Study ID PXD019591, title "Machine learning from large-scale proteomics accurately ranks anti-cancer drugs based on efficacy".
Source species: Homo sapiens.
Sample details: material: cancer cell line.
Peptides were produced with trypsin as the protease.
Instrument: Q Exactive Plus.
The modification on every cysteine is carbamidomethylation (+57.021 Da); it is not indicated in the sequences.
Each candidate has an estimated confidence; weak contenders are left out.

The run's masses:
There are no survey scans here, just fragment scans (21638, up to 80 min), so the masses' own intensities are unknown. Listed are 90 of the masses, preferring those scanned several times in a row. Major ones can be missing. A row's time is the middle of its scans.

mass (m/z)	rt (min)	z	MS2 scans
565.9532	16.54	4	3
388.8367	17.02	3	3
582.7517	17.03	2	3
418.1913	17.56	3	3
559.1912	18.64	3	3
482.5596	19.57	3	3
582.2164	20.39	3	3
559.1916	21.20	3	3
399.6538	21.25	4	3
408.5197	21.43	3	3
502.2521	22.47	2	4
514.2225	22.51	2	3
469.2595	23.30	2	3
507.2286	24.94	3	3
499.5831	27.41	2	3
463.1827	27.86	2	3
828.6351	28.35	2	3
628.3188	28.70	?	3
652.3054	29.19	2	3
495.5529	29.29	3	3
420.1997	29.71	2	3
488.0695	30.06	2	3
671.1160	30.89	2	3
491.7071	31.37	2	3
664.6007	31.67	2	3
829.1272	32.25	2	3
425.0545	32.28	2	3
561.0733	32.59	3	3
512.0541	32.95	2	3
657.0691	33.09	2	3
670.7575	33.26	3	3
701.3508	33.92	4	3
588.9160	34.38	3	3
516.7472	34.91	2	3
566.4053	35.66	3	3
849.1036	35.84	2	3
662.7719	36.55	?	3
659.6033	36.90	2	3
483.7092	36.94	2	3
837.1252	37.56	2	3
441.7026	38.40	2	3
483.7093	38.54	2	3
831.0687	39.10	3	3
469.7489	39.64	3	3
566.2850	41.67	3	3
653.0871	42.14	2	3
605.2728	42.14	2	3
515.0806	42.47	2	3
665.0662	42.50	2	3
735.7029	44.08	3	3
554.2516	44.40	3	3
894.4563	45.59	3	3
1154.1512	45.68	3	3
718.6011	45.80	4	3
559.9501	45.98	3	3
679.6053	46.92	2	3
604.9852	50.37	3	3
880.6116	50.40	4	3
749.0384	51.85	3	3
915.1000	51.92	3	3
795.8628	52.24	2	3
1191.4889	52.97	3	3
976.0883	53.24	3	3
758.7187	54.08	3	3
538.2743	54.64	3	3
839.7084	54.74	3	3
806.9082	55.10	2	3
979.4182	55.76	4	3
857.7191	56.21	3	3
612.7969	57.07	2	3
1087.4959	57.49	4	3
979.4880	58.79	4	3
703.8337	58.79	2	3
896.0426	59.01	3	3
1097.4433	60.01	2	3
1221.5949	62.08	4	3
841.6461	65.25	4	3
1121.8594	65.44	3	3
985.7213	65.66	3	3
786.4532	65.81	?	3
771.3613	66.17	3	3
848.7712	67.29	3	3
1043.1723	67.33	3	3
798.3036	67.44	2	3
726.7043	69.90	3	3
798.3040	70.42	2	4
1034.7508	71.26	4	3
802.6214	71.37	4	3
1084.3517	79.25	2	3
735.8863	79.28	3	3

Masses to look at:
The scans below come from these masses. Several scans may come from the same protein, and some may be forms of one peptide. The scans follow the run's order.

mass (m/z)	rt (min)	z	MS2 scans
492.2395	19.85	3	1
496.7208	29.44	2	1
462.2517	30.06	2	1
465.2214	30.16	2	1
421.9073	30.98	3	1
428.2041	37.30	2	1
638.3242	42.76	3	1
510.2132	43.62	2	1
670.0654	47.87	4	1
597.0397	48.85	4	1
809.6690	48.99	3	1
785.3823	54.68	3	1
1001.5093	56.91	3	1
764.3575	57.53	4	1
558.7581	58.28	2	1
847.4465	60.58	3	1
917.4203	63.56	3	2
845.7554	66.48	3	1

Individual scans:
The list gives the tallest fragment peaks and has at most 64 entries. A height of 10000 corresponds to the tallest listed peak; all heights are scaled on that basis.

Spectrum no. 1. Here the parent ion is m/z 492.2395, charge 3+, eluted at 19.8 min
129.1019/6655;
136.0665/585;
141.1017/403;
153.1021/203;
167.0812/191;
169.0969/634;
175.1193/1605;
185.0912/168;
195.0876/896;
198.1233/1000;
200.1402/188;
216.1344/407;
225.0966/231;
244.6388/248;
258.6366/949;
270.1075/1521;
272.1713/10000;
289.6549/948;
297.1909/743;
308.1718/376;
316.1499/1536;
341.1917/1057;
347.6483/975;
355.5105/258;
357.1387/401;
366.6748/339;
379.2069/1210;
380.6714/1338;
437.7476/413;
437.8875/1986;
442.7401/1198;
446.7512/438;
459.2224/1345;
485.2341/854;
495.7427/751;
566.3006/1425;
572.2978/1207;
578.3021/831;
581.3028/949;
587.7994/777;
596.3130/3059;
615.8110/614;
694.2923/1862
Ranking:
1. KSPGDPAKPASS(ph)PR [90%]
From: Holliday junction recognition protein (HJURP, Q8NCD3)
Annotation: {"y1": 175.1193, "y2": 272.1713, "y6": 694.2923, "y6(2+)": 347.6483, "y9(2+)": 495.7427, "b2": 216.1344, "b5": 485.2341, "y3-H3PO4": 341.1917, "y6-H3PO4": 596.3130, "y9-H3PO4(2+)": 446.7512, "y12-H3PO4(2+)": 581.3028, "b2-H2O": 198.1233, "int PA-CO": 141.1017, "int SP-H2O": 167.0812, "int PA": 169.0969, "int SP": 185.0912, "int AK": 200.1402, "int PGD": 270.1075, "int PAK": 297.1909, "int SPGD": 357.1387}

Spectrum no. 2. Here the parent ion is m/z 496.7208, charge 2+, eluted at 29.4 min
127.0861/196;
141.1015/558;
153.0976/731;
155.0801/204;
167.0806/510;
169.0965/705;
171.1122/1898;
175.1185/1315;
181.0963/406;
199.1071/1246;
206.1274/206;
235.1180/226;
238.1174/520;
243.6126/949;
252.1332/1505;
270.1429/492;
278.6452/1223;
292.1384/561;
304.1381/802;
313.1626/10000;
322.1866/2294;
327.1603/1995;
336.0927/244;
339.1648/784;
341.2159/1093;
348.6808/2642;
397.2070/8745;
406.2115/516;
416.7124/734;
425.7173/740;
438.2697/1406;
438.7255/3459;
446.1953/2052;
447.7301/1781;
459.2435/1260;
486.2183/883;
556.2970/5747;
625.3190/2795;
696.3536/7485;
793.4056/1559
Ranking:
1. TPAS(ph)PHFR [99%]
From: Isoform PML-5 of Protein PML (PML, P29590-2)
Annotation: {"y1": 175.1185, "y2": 322.1866, "y3": 459.2435, "y4": 556.2970, "y7(2+)": 446.1953, "b2": 199.1071, "b3": 270.1429, "y5-H3PO4": 625.3190, "y5-H3PO4(2+)": 313.1626, "y6-H3PO4": 696.3536, "y6-H3PO4(2+)": 348.6808, "y7-H3PO4": 793.4056, "y7-H3PO4(2+)": 397.2070, "b2-H2O": 181.0963, "b3-H2O": 252.1332, "b4-H3PO4": 339.1648, "a2": 171.1122, "p-H3PO4(2+)": 447.7301, "int PA-CO": 141.1015, "int PA": 169.0965, "int PH": 235.1180, "int PAS(ph)": 336.0927}

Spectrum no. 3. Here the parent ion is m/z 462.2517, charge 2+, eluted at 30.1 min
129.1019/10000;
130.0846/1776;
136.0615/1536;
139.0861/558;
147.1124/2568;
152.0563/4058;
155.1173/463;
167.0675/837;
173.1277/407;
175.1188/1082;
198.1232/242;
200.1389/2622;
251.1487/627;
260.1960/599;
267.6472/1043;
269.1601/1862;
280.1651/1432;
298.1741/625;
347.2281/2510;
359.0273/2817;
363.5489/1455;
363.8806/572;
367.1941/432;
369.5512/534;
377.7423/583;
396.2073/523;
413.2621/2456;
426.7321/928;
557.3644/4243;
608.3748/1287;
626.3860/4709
Ranking:
1. AKS(ph)PISLK [90%]
Annotation: {"y1": 147.1124, "y2": 260.1960, "y3": 347.2281, "y5": 557.3644, "y7(2+)": 426.7321, "b2": 200.1389, "y1-H2O": 129.1019, "y1-NH3": 130.0846, "y6-H3PO4": 626.3860, "y7-H3PO4(2+)": 377.7423, "b3-H3PO4": 269.1601, "p-H3PO4(2+)": 413.2621, "int PIS-H2O": 280.1651, "int PIS": 298.1741}

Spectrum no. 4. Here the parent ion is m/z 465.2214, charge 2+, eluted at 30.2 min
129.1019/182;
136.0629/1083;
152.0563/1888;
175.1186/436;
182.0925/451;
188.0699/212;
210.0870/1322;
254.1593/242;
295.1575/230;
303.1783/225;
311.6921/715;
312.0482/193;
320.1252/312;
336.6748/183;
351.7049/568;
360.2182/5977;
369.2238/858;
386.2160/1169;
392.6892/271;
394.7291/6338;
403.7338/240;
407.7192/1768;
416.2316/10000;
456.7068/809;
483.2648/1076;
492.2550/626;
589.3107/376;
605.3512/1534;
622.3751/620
Ranking:
1. T(ph)KHPPNR [30%]
From: PHD finger protein 20 (PHF20, Q9BVI0), if the peptide is right
Annotation: {"y1": 175.1186, "y3": 386.2160, "y4": 483.2648, "p-H3PO4(2+)": 416.2316, "p-NH3(2+)": 456.7068}

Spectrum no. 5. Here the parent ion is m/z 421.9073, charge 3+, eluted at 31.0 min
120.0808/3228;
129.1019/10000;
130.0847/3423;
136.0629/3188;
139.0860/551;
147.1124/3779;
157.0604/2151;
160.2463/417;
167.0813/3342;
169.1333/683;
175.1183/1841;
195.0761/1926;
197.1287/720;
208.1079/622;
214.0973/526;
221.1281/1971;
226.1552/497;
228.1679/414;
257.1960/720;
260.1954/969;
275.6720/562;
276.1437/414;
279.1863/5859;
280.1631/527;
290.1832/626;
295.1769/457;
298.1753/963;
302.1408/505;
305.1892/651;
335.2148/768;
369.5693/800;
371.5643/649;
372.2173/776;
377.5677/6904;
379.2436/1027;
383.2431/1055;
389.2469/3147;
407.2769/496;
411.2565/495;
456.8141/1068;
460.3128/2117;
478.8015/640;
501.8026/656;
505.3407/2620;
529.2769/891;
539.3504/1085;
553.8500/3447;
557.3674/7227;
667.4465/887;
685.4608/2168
Ranking:
1. SS(ph)PVKKPSLLK [80%]
2. S(ph)SPVKKPSLLK [20%]
The site of the modification is ambiguous.
From: Germinal-center associated nuclear protein (MCM3AP, O60318)
Annotation for the leading candidate: {"y1": 147.1124, "y2": 260.1954, "y4": 460.3128, "y5": 557.3674, "y5(2+)": 279.1863, "y6": 685.4608, "y7(2+)": 407.2769, "y8(2+)": 456.8141, "y9(2+)": 505.3407, "y1-H2O": 129.1019, "y1-NH3": 130.0847, "y5-H2O": 539.3504, "y6-H2O": 667.4465, "b2-H3PO4": 157.0604, "b6-H3PO4(2+)": 305.1892, "p-H3PO4(3+)": 389.2469, "int PV-CO": 169.1333, "int PV": 197.1287, "int KP": 226.1552, "int VK": 228.1679, "int KK": 257.1960, "int PSL-H2O": 280.1631, "int PSL": 298.1753, "int PSLL": 411.2565}

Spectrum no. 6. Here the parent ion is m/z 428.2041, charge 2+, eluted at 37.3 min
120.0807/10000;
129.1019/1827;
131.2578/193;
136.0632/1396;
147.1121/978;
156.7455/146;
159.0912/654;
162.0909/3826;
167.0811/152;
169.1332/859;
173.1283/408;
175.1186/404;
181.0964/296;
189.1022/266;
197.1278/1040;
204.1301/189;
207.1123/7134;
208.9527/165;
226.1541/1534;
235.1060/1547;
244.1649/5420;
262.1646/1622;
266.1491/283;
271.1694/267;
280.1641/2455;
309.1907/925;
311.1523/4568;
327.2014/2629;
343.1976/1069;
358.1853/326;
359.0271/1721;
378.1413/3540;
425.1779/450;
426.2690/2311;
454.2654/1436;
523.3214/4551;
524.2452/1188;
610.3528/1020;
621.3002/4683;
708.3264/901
Ranking:
1. FSPVT(ph)PK [99%]
From: Zyxin (ZYX, Q15942)
Annotation: {"y1": 147.1121, "y2": 244.1649, "y3": 425.1779, "y4": 524.2452, "y5": 621.3002, "y5(2+)": 311.1523, "y6": 708.3264, "b2": 235.1060, "y1-H2O": 129.1019, "y2-H2O": 226.1541, "y3-H3PO4": 327.2014, "y4-H3PO4": 426.2690, "y5-H3PO4": 523.3214, "y5-H3PO4(2+)": 262.1646, "y6-H3PO4": 610.3528, "a2": 207.1123, "int PV-CO": 169.1332, "int PV": 197.1278, "int PVT(ph)": 378.1413, "imm. F": 120.0807}

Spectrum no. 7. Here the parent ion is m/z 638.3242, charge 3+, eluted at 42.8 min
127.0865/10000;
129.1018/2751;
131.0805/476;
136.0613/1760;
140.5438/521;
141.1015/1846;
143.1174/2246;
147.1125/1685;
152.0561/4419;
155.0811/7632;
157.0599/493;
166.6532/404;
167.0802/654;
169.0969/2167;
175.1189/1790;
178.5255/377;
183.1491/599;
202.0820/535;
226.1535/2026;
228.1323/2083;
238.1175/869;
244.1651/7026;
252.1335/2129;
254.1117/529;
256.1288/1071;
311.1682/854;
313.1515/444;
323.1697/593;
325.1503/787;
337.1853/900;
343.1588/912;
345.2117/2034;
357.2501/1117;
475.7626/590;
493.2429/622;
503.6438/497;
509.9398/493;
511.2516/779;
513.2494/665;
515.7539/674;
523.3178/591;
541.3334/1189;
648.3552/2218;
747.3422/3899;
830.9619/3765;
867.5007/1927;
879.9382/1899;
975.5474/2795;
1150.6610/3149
Ranking:
1. GPPASSPAPAPKFS(ph)PVTPK [85%]
From: Zyxin (ZYX, Q15942)
Annotation: {"y1": 147.1125, "y2": 244.1651, "y3": 345.2117, "y5": 541.3334, "y17(2+)": 879.9382, "b2": 155.0811, "b3": 252.1335, "b4": 323.1697, "y1-H2O": 129.1018, "y2-H2O": 226.1535, "y5-H2O": 523.3178, "y11-H3PO4": 1150.6610, "y17-H3PO4(2+)": 830.9619, "a2": 127.0865, "int PA-CO": 141.1015, "int PA": 169.0969, "int PAS-H2O": 238.1175, "int PAS": 256.1288, "int PAPA": 337.1853, "int PASS": 343.1588, "int PASSPA": 511.2516}

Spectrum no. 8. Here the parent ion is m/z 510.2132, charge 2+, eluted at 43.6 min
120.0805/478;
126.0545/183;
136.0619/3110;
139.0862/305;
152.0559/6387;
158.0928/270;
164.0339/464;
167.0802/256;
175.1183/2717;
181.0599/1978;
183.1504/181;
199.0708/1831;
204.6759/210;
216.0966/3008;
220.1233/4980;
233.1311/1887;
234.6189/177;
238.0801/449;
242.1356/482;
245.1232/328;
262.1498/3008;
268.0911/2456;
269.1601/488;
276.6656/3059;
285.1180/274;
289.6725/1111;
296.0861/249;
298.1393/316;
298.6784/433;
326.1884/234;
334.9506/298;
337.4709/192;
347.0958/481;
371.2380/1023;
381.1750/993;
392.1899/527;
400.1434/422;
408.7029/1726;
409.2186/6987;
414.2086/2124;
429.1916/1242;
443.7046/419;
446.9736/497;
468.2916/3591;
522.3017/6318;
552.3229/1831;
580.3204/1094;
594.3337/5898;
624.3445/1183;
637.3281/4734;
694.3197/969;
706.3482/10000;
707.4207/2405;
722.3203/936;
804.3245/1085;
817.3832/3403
Ranking:
1. SQS(ph)DIFSR [99%]
From: Dual specificity testis-specific protein kinase 2 (TESK2, Q96S53)
Annotation: {"y1": 175.1183, "y2": 262.1498, "y3": 409.2186, "y4": 522.3017, "y5": 637.3281, "y6": 804.3245, "b2": 216.0966, "y1-NH3": 158.0928, "y2-NH3": 245.1232, "y3-NH3": 392.1899, "y6-H3PO4": 706.3482, "b2-NH3": 199.0708, "b3-H3PO4": 285.1180, "b4-H3PO4": 400.1434, "imm. F": 120.0805}

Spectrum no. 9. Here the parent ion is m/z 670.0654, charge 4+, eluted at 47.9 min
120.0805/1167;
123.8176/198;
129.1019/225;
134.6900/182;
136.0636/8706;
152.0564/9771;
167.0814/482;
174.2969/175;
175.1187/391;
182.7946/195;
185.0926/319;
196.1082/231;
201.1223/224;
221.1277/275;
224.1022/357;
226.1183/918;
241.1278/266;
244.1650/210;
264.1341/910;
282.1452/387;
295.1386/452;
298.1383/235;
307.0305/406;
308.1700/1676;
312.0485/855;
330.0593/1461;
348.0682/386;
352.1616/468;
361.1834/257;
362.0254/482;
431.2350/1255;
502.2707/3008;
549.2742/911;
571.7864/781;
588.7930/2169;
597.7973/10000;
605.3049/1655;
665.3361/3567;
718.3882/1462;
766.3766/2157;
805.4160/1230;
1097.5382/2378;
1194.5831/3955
Ranking:
1. LGHPEALSAGTGS(ph)PQPPSFTYAQQR [80%]
2. LGHPEALSAGT(ph)GSPQPPSFTYAQQR [10%]
The site of the modification is ambiguous.
From: Zyxin (ZYX, Q15942)
Annotation for the leading candidate: {"y1": 175.1187, "y3": 431.2350, "y4": 502.2707, "y5": 665.3361, "y6": 766.3766, "y9": 1097.5382, "y9(2+)": 549.2742, "y10": 1194.5831, "y10(2+)": 597.7973, "b3": 308.1700, "b6": 605.3049, "b7": 718.3882, "b8": 805.4160, "y10-H2O(2+)": 588.7930, "int PS-H2O": 167.0814, "int PS": 185.0926, "int LS": 201.1223, "int PQ": 226.1183, "int PPS-H2O": 264.1341, "int PPS": 282.1452, "int PEA": 298.1383, "imm. F": 120.0805}

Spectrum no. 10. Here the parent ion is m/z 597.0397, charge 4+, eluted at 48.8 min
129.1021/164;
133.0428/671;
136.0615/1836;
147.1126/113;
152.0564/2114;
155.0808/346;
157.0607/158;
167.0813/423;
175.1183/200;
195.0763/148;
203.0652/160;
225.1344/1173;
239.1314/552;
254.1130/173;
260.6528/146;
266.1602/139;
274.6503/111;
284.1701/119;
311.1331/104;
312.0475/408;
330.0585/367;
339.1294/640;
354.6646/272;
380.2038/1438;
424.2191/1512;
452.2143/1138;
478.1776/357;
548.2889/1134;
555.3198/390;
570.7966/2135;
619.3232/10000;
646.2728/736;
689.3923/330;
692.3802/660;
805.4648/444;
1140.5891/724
Ranking:
1. RGPS(ph)PACSDSSTLALIHSALHK [90%]
From: Rootletin (CROCC, Q5TZA2)
Annotation: {"y1": 147.1126, "y2": 284.1701, "y5": 555.3198, "y6": 692.3802, "y7": 805.4648, "y13(2+)": 689.3923, "b4": 478.1776, "b6": 646.2728, "y1-H2O": 129.1021, "y2-H2O": 266.1602, "b4-H3PO4": 380.2038, "b5-H3PO4(2+)": 239.1314, "b6-H3PO4": 548.2889, "b6-H3PO4(2+)": 274.6503, "b7-H3PO4(2+)": 354.6646, "imm. C(cam)": 133.0428}

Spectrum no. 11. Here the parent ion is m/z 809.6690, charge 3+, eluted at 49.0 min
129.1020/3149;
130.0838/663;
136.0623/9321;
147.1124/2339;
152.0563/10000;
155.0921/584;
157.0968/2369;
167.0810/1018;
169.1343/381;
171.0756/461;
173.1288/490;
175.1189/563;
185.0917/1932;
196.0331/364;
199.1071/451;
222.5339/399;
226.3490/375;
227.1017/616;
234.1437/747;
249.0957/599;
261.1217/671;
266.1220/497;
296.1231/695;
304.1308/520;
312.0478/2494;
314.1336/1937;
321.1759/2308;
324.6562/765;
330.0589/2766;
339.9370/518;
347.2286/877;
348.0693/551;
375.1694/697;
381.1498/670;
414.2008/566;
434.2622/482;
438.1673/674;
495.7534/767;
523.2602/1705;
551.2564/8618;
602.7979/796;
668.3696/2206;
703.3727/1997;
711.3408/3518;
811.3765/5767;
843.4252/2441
Ranking:
1. HQDGLPYIDDS(ph)PSSS(ph)PHLSSK [45%]
2. HQDGLPYIDDSPS(ph)SS(ph)PHLSSK [15%]
3. HQDGLPYIDDSPSS(ph)S(ph)PHLSSK [10%]
4. HQDGLPYIDDS(ph)PSS(ph)SPHLSSK [10%]
The site of the modification is ambiguous.
From: Breakpoint cluster region protein (BCR, P11274)
Annotation for the leading candidate: {"y1": 147.1124, "y2": 234.1437, "y3": 321.1759, "y4": 434.2622, "y6": 668.3696, "b2": 266.1220, "b3": 381.1498, "b4": 438.1673, "b5": 551.2564, "b6(2+)": 324.6562, "b7": 811.3765, "y1-H2O": 129.1020, "y1-NH3": 130.0838, "b2-NH3": 249.0957, "a5": 523.2602}

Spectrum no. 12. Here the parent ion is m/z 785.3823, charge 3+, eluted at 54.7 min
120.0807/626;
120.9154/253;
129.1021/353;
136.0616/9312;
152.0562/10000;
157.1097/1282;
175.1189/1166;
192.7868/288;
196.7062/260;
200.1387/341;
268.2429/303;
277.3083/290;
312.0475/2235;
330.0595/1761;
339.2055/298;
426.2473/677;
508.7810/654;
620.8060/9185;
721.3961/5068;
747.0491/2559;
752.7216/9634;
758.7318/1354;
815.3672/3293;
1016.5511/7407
Ranking:
1. RPMDSLDSRLS(ph)PPAGLFTSAR [55%]
2. RPMDSLDS(ph)RLSPPAGLFTSAR [5%]
The site of the modification is ambiguous.
From: Signal transducer and activator of transcription 5A (STAT5A, P42229), if the peptide is right
Annotation for the leading candidate: {"y1": 175.1189, "y10": 1016.5511, "y10(2+)": 508.7810, "b7": 815.3672, "y1-H2O": 157.1097, "y14-H3PO4(2+)": 721.3961, "b11-H3PO4(2+)": 620.8060, "p-H3PO4(3+)": 752.7216, "int PAGL": 339.2055, "imm. F": 120.0807}

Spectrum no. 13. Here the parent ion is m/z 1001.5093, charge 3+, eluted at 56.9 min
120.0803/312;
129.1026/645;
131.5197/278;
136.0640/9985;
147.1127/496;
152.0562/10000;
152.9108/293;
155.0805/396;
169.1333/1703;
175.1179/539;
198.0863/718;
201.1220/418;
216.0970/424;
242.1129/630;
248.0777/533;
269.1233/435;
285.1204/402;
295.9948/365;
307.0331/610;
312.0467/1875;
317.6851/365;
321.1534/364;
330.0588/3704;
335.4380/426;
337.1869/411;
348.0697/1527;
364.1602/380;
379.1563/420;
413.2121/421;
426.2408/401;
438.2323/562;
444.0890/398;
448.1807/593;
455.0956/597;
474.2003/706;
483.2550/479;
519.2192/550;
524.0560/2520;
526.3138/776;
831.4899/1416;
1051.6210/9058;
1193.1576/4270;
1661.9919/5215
Ranking: unknown

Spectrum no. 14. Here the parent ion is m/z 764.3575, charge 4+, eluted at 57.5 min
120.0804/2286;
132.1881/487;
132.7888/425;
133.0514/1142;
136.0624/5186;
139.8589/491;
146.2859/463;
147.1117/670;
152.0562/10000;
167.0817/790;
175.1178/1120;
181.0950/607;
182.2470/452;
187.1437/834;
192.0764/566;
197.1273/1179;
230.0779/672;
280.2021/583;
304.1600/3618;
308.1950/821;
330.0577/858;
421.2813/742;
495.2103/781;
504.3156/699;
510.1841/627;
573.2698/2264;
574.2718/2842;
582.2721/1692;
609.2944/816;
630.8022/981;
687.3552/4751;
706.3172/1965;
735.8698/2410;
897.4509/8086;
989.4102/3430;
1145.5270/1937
Ranking:
1. AHLDHIPDYTPPLLTTIS(ph)PEQESDER [65%]
2. AHLDHIPDYTPPLLTT(ph)ISPEQESDER [15%]
3. AHLDHIPDYTPPLLT(ph)TISPEQESDER [5%]
The site of the modification is ambiguous.
From: CLK4-associating serine/arginine rich protein (CLASRP, Q8N2M8)
Annotation for the leading candidate: {"y1": 175.1178, "y2": 304.1600, "y8": 989.4102, "y8(2+)": 495.2103, "b5": 574.2718, "b6": 687.3552, "b10(2+)": 582.2721, "b11(2+)": 630.8022, "b13(2+)": 735.8698, "y16-H3PO4(2+)": 897.4509, "b10-H2O": 1145.5270, "b10-H2O(2+)": 573.2698, "int PPL": 308.1950, "int PPLL": 421.2813}

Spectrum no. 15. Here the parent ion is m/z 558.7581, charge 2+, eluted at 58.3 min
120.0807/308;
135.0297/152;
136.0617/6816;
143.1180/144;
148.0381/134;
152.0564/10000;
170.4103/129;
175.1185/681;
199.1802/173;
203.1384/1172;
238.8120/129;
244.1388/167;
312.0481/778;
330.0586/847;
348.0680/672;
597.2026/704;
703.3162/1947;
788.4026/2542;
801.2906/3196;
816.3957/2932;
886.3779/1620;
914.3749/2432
Ranking:
1. RSS(ph)ADFGLLA [80%]
2. RS(ph)SADFGLLA [5%]
The site of the modification is ambiguous.
From: Exocyst complex component 3-like protein 2 (EXOC3L2, Q2M3D2)
Annotation for the leading candidate: {"y2": 203.1384, "b2": 244.1388, "b5": 597.2026, "b7": 801.2906, "b8": 914.3749, "b7-H3PO4": 703.3162, "b8-H3PO4": 816.3957, "a8": 886.3779, "imm. F": 120.0807}

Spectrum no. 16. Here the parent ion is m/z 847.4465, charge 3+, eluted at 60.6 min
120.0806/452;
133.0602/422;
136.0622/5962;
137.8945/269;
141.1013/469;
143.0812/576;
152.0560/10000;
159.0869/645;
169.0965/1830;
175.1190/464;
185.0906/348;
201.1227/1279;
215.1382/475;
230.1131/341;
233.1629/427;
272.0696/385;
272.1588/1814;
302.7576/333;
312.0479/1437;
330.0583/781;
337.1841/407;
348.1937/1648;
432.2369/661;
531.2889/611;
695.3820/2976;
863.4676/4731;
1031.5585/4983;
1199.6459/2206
Ranking:
1. SLALPSPPAVAVAS(ph)PAPAPAPSPAPAR [45%]
2. SLALPS(ph)PPAVAVASPAPAPAPSPAPAR [45%]
The site of the modification is ambiguous.
From: Uncharacterized protein C15orf39 (C15orf39, Q6ZRI6)
Annotation for the leading candidate: {"y1": 175.1190, "y7": 695.3820, "y7(2+)": 348.1937, "y9": 863.4676, "y9(2+)": 432.2369, "y11": 1031.5585, "y13": 1199.6459, "b2": 201.1227, "b3": 272.1588, "int PA-CO": 141.1013, "int PA": 169.0965, "int PS": 185.0906, "int PAPA": 337.1841}

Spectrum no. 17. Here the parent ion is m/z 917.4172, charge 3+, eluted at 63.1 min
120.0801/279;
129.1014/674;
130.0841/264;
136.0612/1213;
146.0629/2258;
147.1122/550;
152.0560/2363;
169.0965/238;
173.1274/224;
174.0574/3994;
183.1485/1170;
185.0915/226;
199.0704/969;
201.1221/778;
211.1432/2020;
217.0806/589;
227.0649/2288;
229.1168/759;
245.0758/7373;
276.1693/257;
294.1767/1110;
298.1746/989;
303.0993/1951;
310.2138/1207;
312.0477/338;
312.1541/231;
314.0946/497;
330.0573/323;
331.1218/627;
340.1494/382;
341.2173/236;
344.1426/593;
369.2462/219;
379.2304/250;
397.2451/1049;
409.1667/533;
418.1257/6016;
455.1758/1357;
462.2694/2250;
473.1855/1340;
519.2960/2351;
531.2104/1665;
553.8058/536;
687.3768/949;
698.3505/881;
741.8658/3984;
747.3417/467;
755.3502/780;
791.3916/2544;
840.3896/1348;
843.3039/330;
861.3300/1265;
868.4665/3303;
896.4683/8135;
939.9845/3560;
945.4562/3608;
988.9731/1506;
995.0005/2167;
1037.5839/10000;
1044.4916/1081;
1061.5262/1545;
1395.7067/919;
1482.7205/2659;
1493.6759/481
Ranking:
1. (ac)-MEDLDQSPLVSSSDS(ph)PPRPQPAFK [98%]
From: Reticulon-4 (RTN4, Q9NQC3)
Annotation: {"y1": 147.1122, "y2": 294.1767, "y4": 462.2694, "y6": 687.3768, "y9": 1037.5839, "y9(2+)": 519.2960, "y13": 1493.6759, "y13(2+)": 747.3417, "y15(2+)": 840.3896, "y17(2+)": 945.4562, "y18(2+)": 988.9731, "b1": 174.0574, "b2": 303.0993, "b3": 418.1257, "b4": 531.2104, "b7": 861.3300, "y1-H2O": 129.1014, "y1-NH3": 130.0841, "y2-H2O": 276.1693, "y10-H3PO4(2+)": 553.8058, "y13-H3PO4": 1395.7067, "y13-H3PO4(2+)": 698.3505, "y14-H3PO4": 1482.7205, "y14-H3PO4(2+)": 741.8658, "y17-H3PO4(2+)": 896.4683, "y18-H3PO4(2+)": 939.9845, "y19-NH3(2+)": 1044.4916, "y20-H3PO4(2+)": 1061.5262, "a1": 146.0629, "int PA": 169.0965, "int PL-CO": 183.1485, "int SP": 185.0915, "int DL-CO": 201.1221, "int PL": 211.1432, "int ED-CO": 217.0806, "int ED-H2O": 227.0649, "int DL": 229.1168, "int ED": 245.0758, "int SPL": 298.1746, "int PLV": 310.2138, "int DQS": 331.1218, "int DLD": 344.1426, "int SPLV": 397.2451, "int EDLD": 473.1855, "imm. F": 120.0801}

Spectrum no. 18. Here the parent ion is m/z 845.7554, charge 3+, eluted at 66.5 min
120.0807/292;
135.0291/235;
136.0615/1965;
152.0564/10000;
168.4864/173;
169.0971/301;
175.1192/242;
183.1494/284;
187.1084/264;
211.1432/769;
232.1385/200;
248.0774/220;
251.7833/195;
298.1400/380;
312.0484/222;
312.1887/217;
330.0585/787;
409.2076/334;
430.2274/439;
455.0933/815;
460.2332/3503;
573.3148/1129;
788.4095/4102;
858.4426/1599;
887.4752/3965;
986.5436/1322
Ranking:
1. VSEPLLSATSAS(ph)PTQVVSQLPMGR [60%]
2. VSEPLLS(ph)ATSASPTQVVSQLPMGR [10%]
3. VSEPLLSATS(ph)ASPTQVVSQLPMGR [5%]
The site of the modification is ambiguous.
From: Myocardin-related transcription factor A (MRTFA, Q969V6), if the peptide is right
Annotation for the leading candidate: {"y1": 175.1192, "y2": 232.1385, "y4": 460.2332, "y5": 573.3148, "y7": 788.4095, "y8": 887.4752, "y9": 986.5436, "b2": 187.1084, "b2-H2O": 169.0971, "b3-H2O": 298.1400, "int PL-CO": 183.1494, "int PL": 211.1432}

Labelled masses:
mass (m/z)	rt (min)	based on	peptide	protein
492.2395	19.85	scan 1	KSPGDPAKPASS(ph)PR	HJURP
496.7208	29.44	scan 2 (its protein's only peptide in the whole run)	TPAS(ph)PHFR	PML (rests on one peptide)
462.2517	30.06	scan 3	AKS(ph)PISLK	-
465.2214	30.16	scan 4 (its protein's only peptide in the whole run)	T(ph)KHPPNR (only a guess)	PHF20, if the peptide is right (rests on one peptide)
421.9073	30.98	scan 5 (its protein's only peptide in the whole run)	SS(ph)PVKKPSLLK (site uncertain)	MCM3AP (rests on one peptide)
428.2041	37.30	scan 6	FSPVT(ph)PK	ZYX
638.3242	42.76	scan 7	GPPASSPAPAPKFS(ph)PVTPK	ZYX
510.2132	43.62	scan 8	SQS(ph)DIFSR	TESK2
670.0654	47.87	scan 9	LGHPEALSAGTGS(ph)PQPPSFTYAQQR (site uncertain)	ZYX
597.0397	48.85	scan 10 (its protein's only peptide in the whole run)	RGPS(ph)PACSDSSTLALIHSALHK	CROCC (rests on one peptide)
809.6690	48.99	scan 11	HQDGLPYIDDS(ph)PSSS(ph)PHLSSK (site uncertain)	BCR
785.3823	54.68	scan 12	RPMDSLDSRLS(ph)PPAGLFTSAR (uncertain)	STAT5A, if the peptide is right
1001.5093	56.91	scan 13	unlabelled	-
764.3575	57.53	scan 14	AHLDHIPDYTPPLLTTIS(ph)PEQESDER (site uncertain)	CLASRP
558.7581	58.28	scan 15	RSS(ph)ADFGLLA (site uncertain)	EXOC3L2
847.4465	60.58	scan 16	SLALPSPPAVAVAS(ph)PAPAPAPSPAPAR (site uncertain)	C15orf39
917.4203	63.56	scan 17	(ac)-MEDLDQSPLVSSSDS(ph)PPRPQPAFK	RTN4
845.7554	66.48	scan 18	VSEPLLSATSAS(ph)PTQVVSQLPMGR (uncertain)	MRTFA, if the peptide is right

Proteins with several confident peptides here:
- Scans 6, 7 and 9: 3 peptides of Zyxin (ZYX, Q15942). These scans cover residues 254-272 and 296-320 of its 572 residues.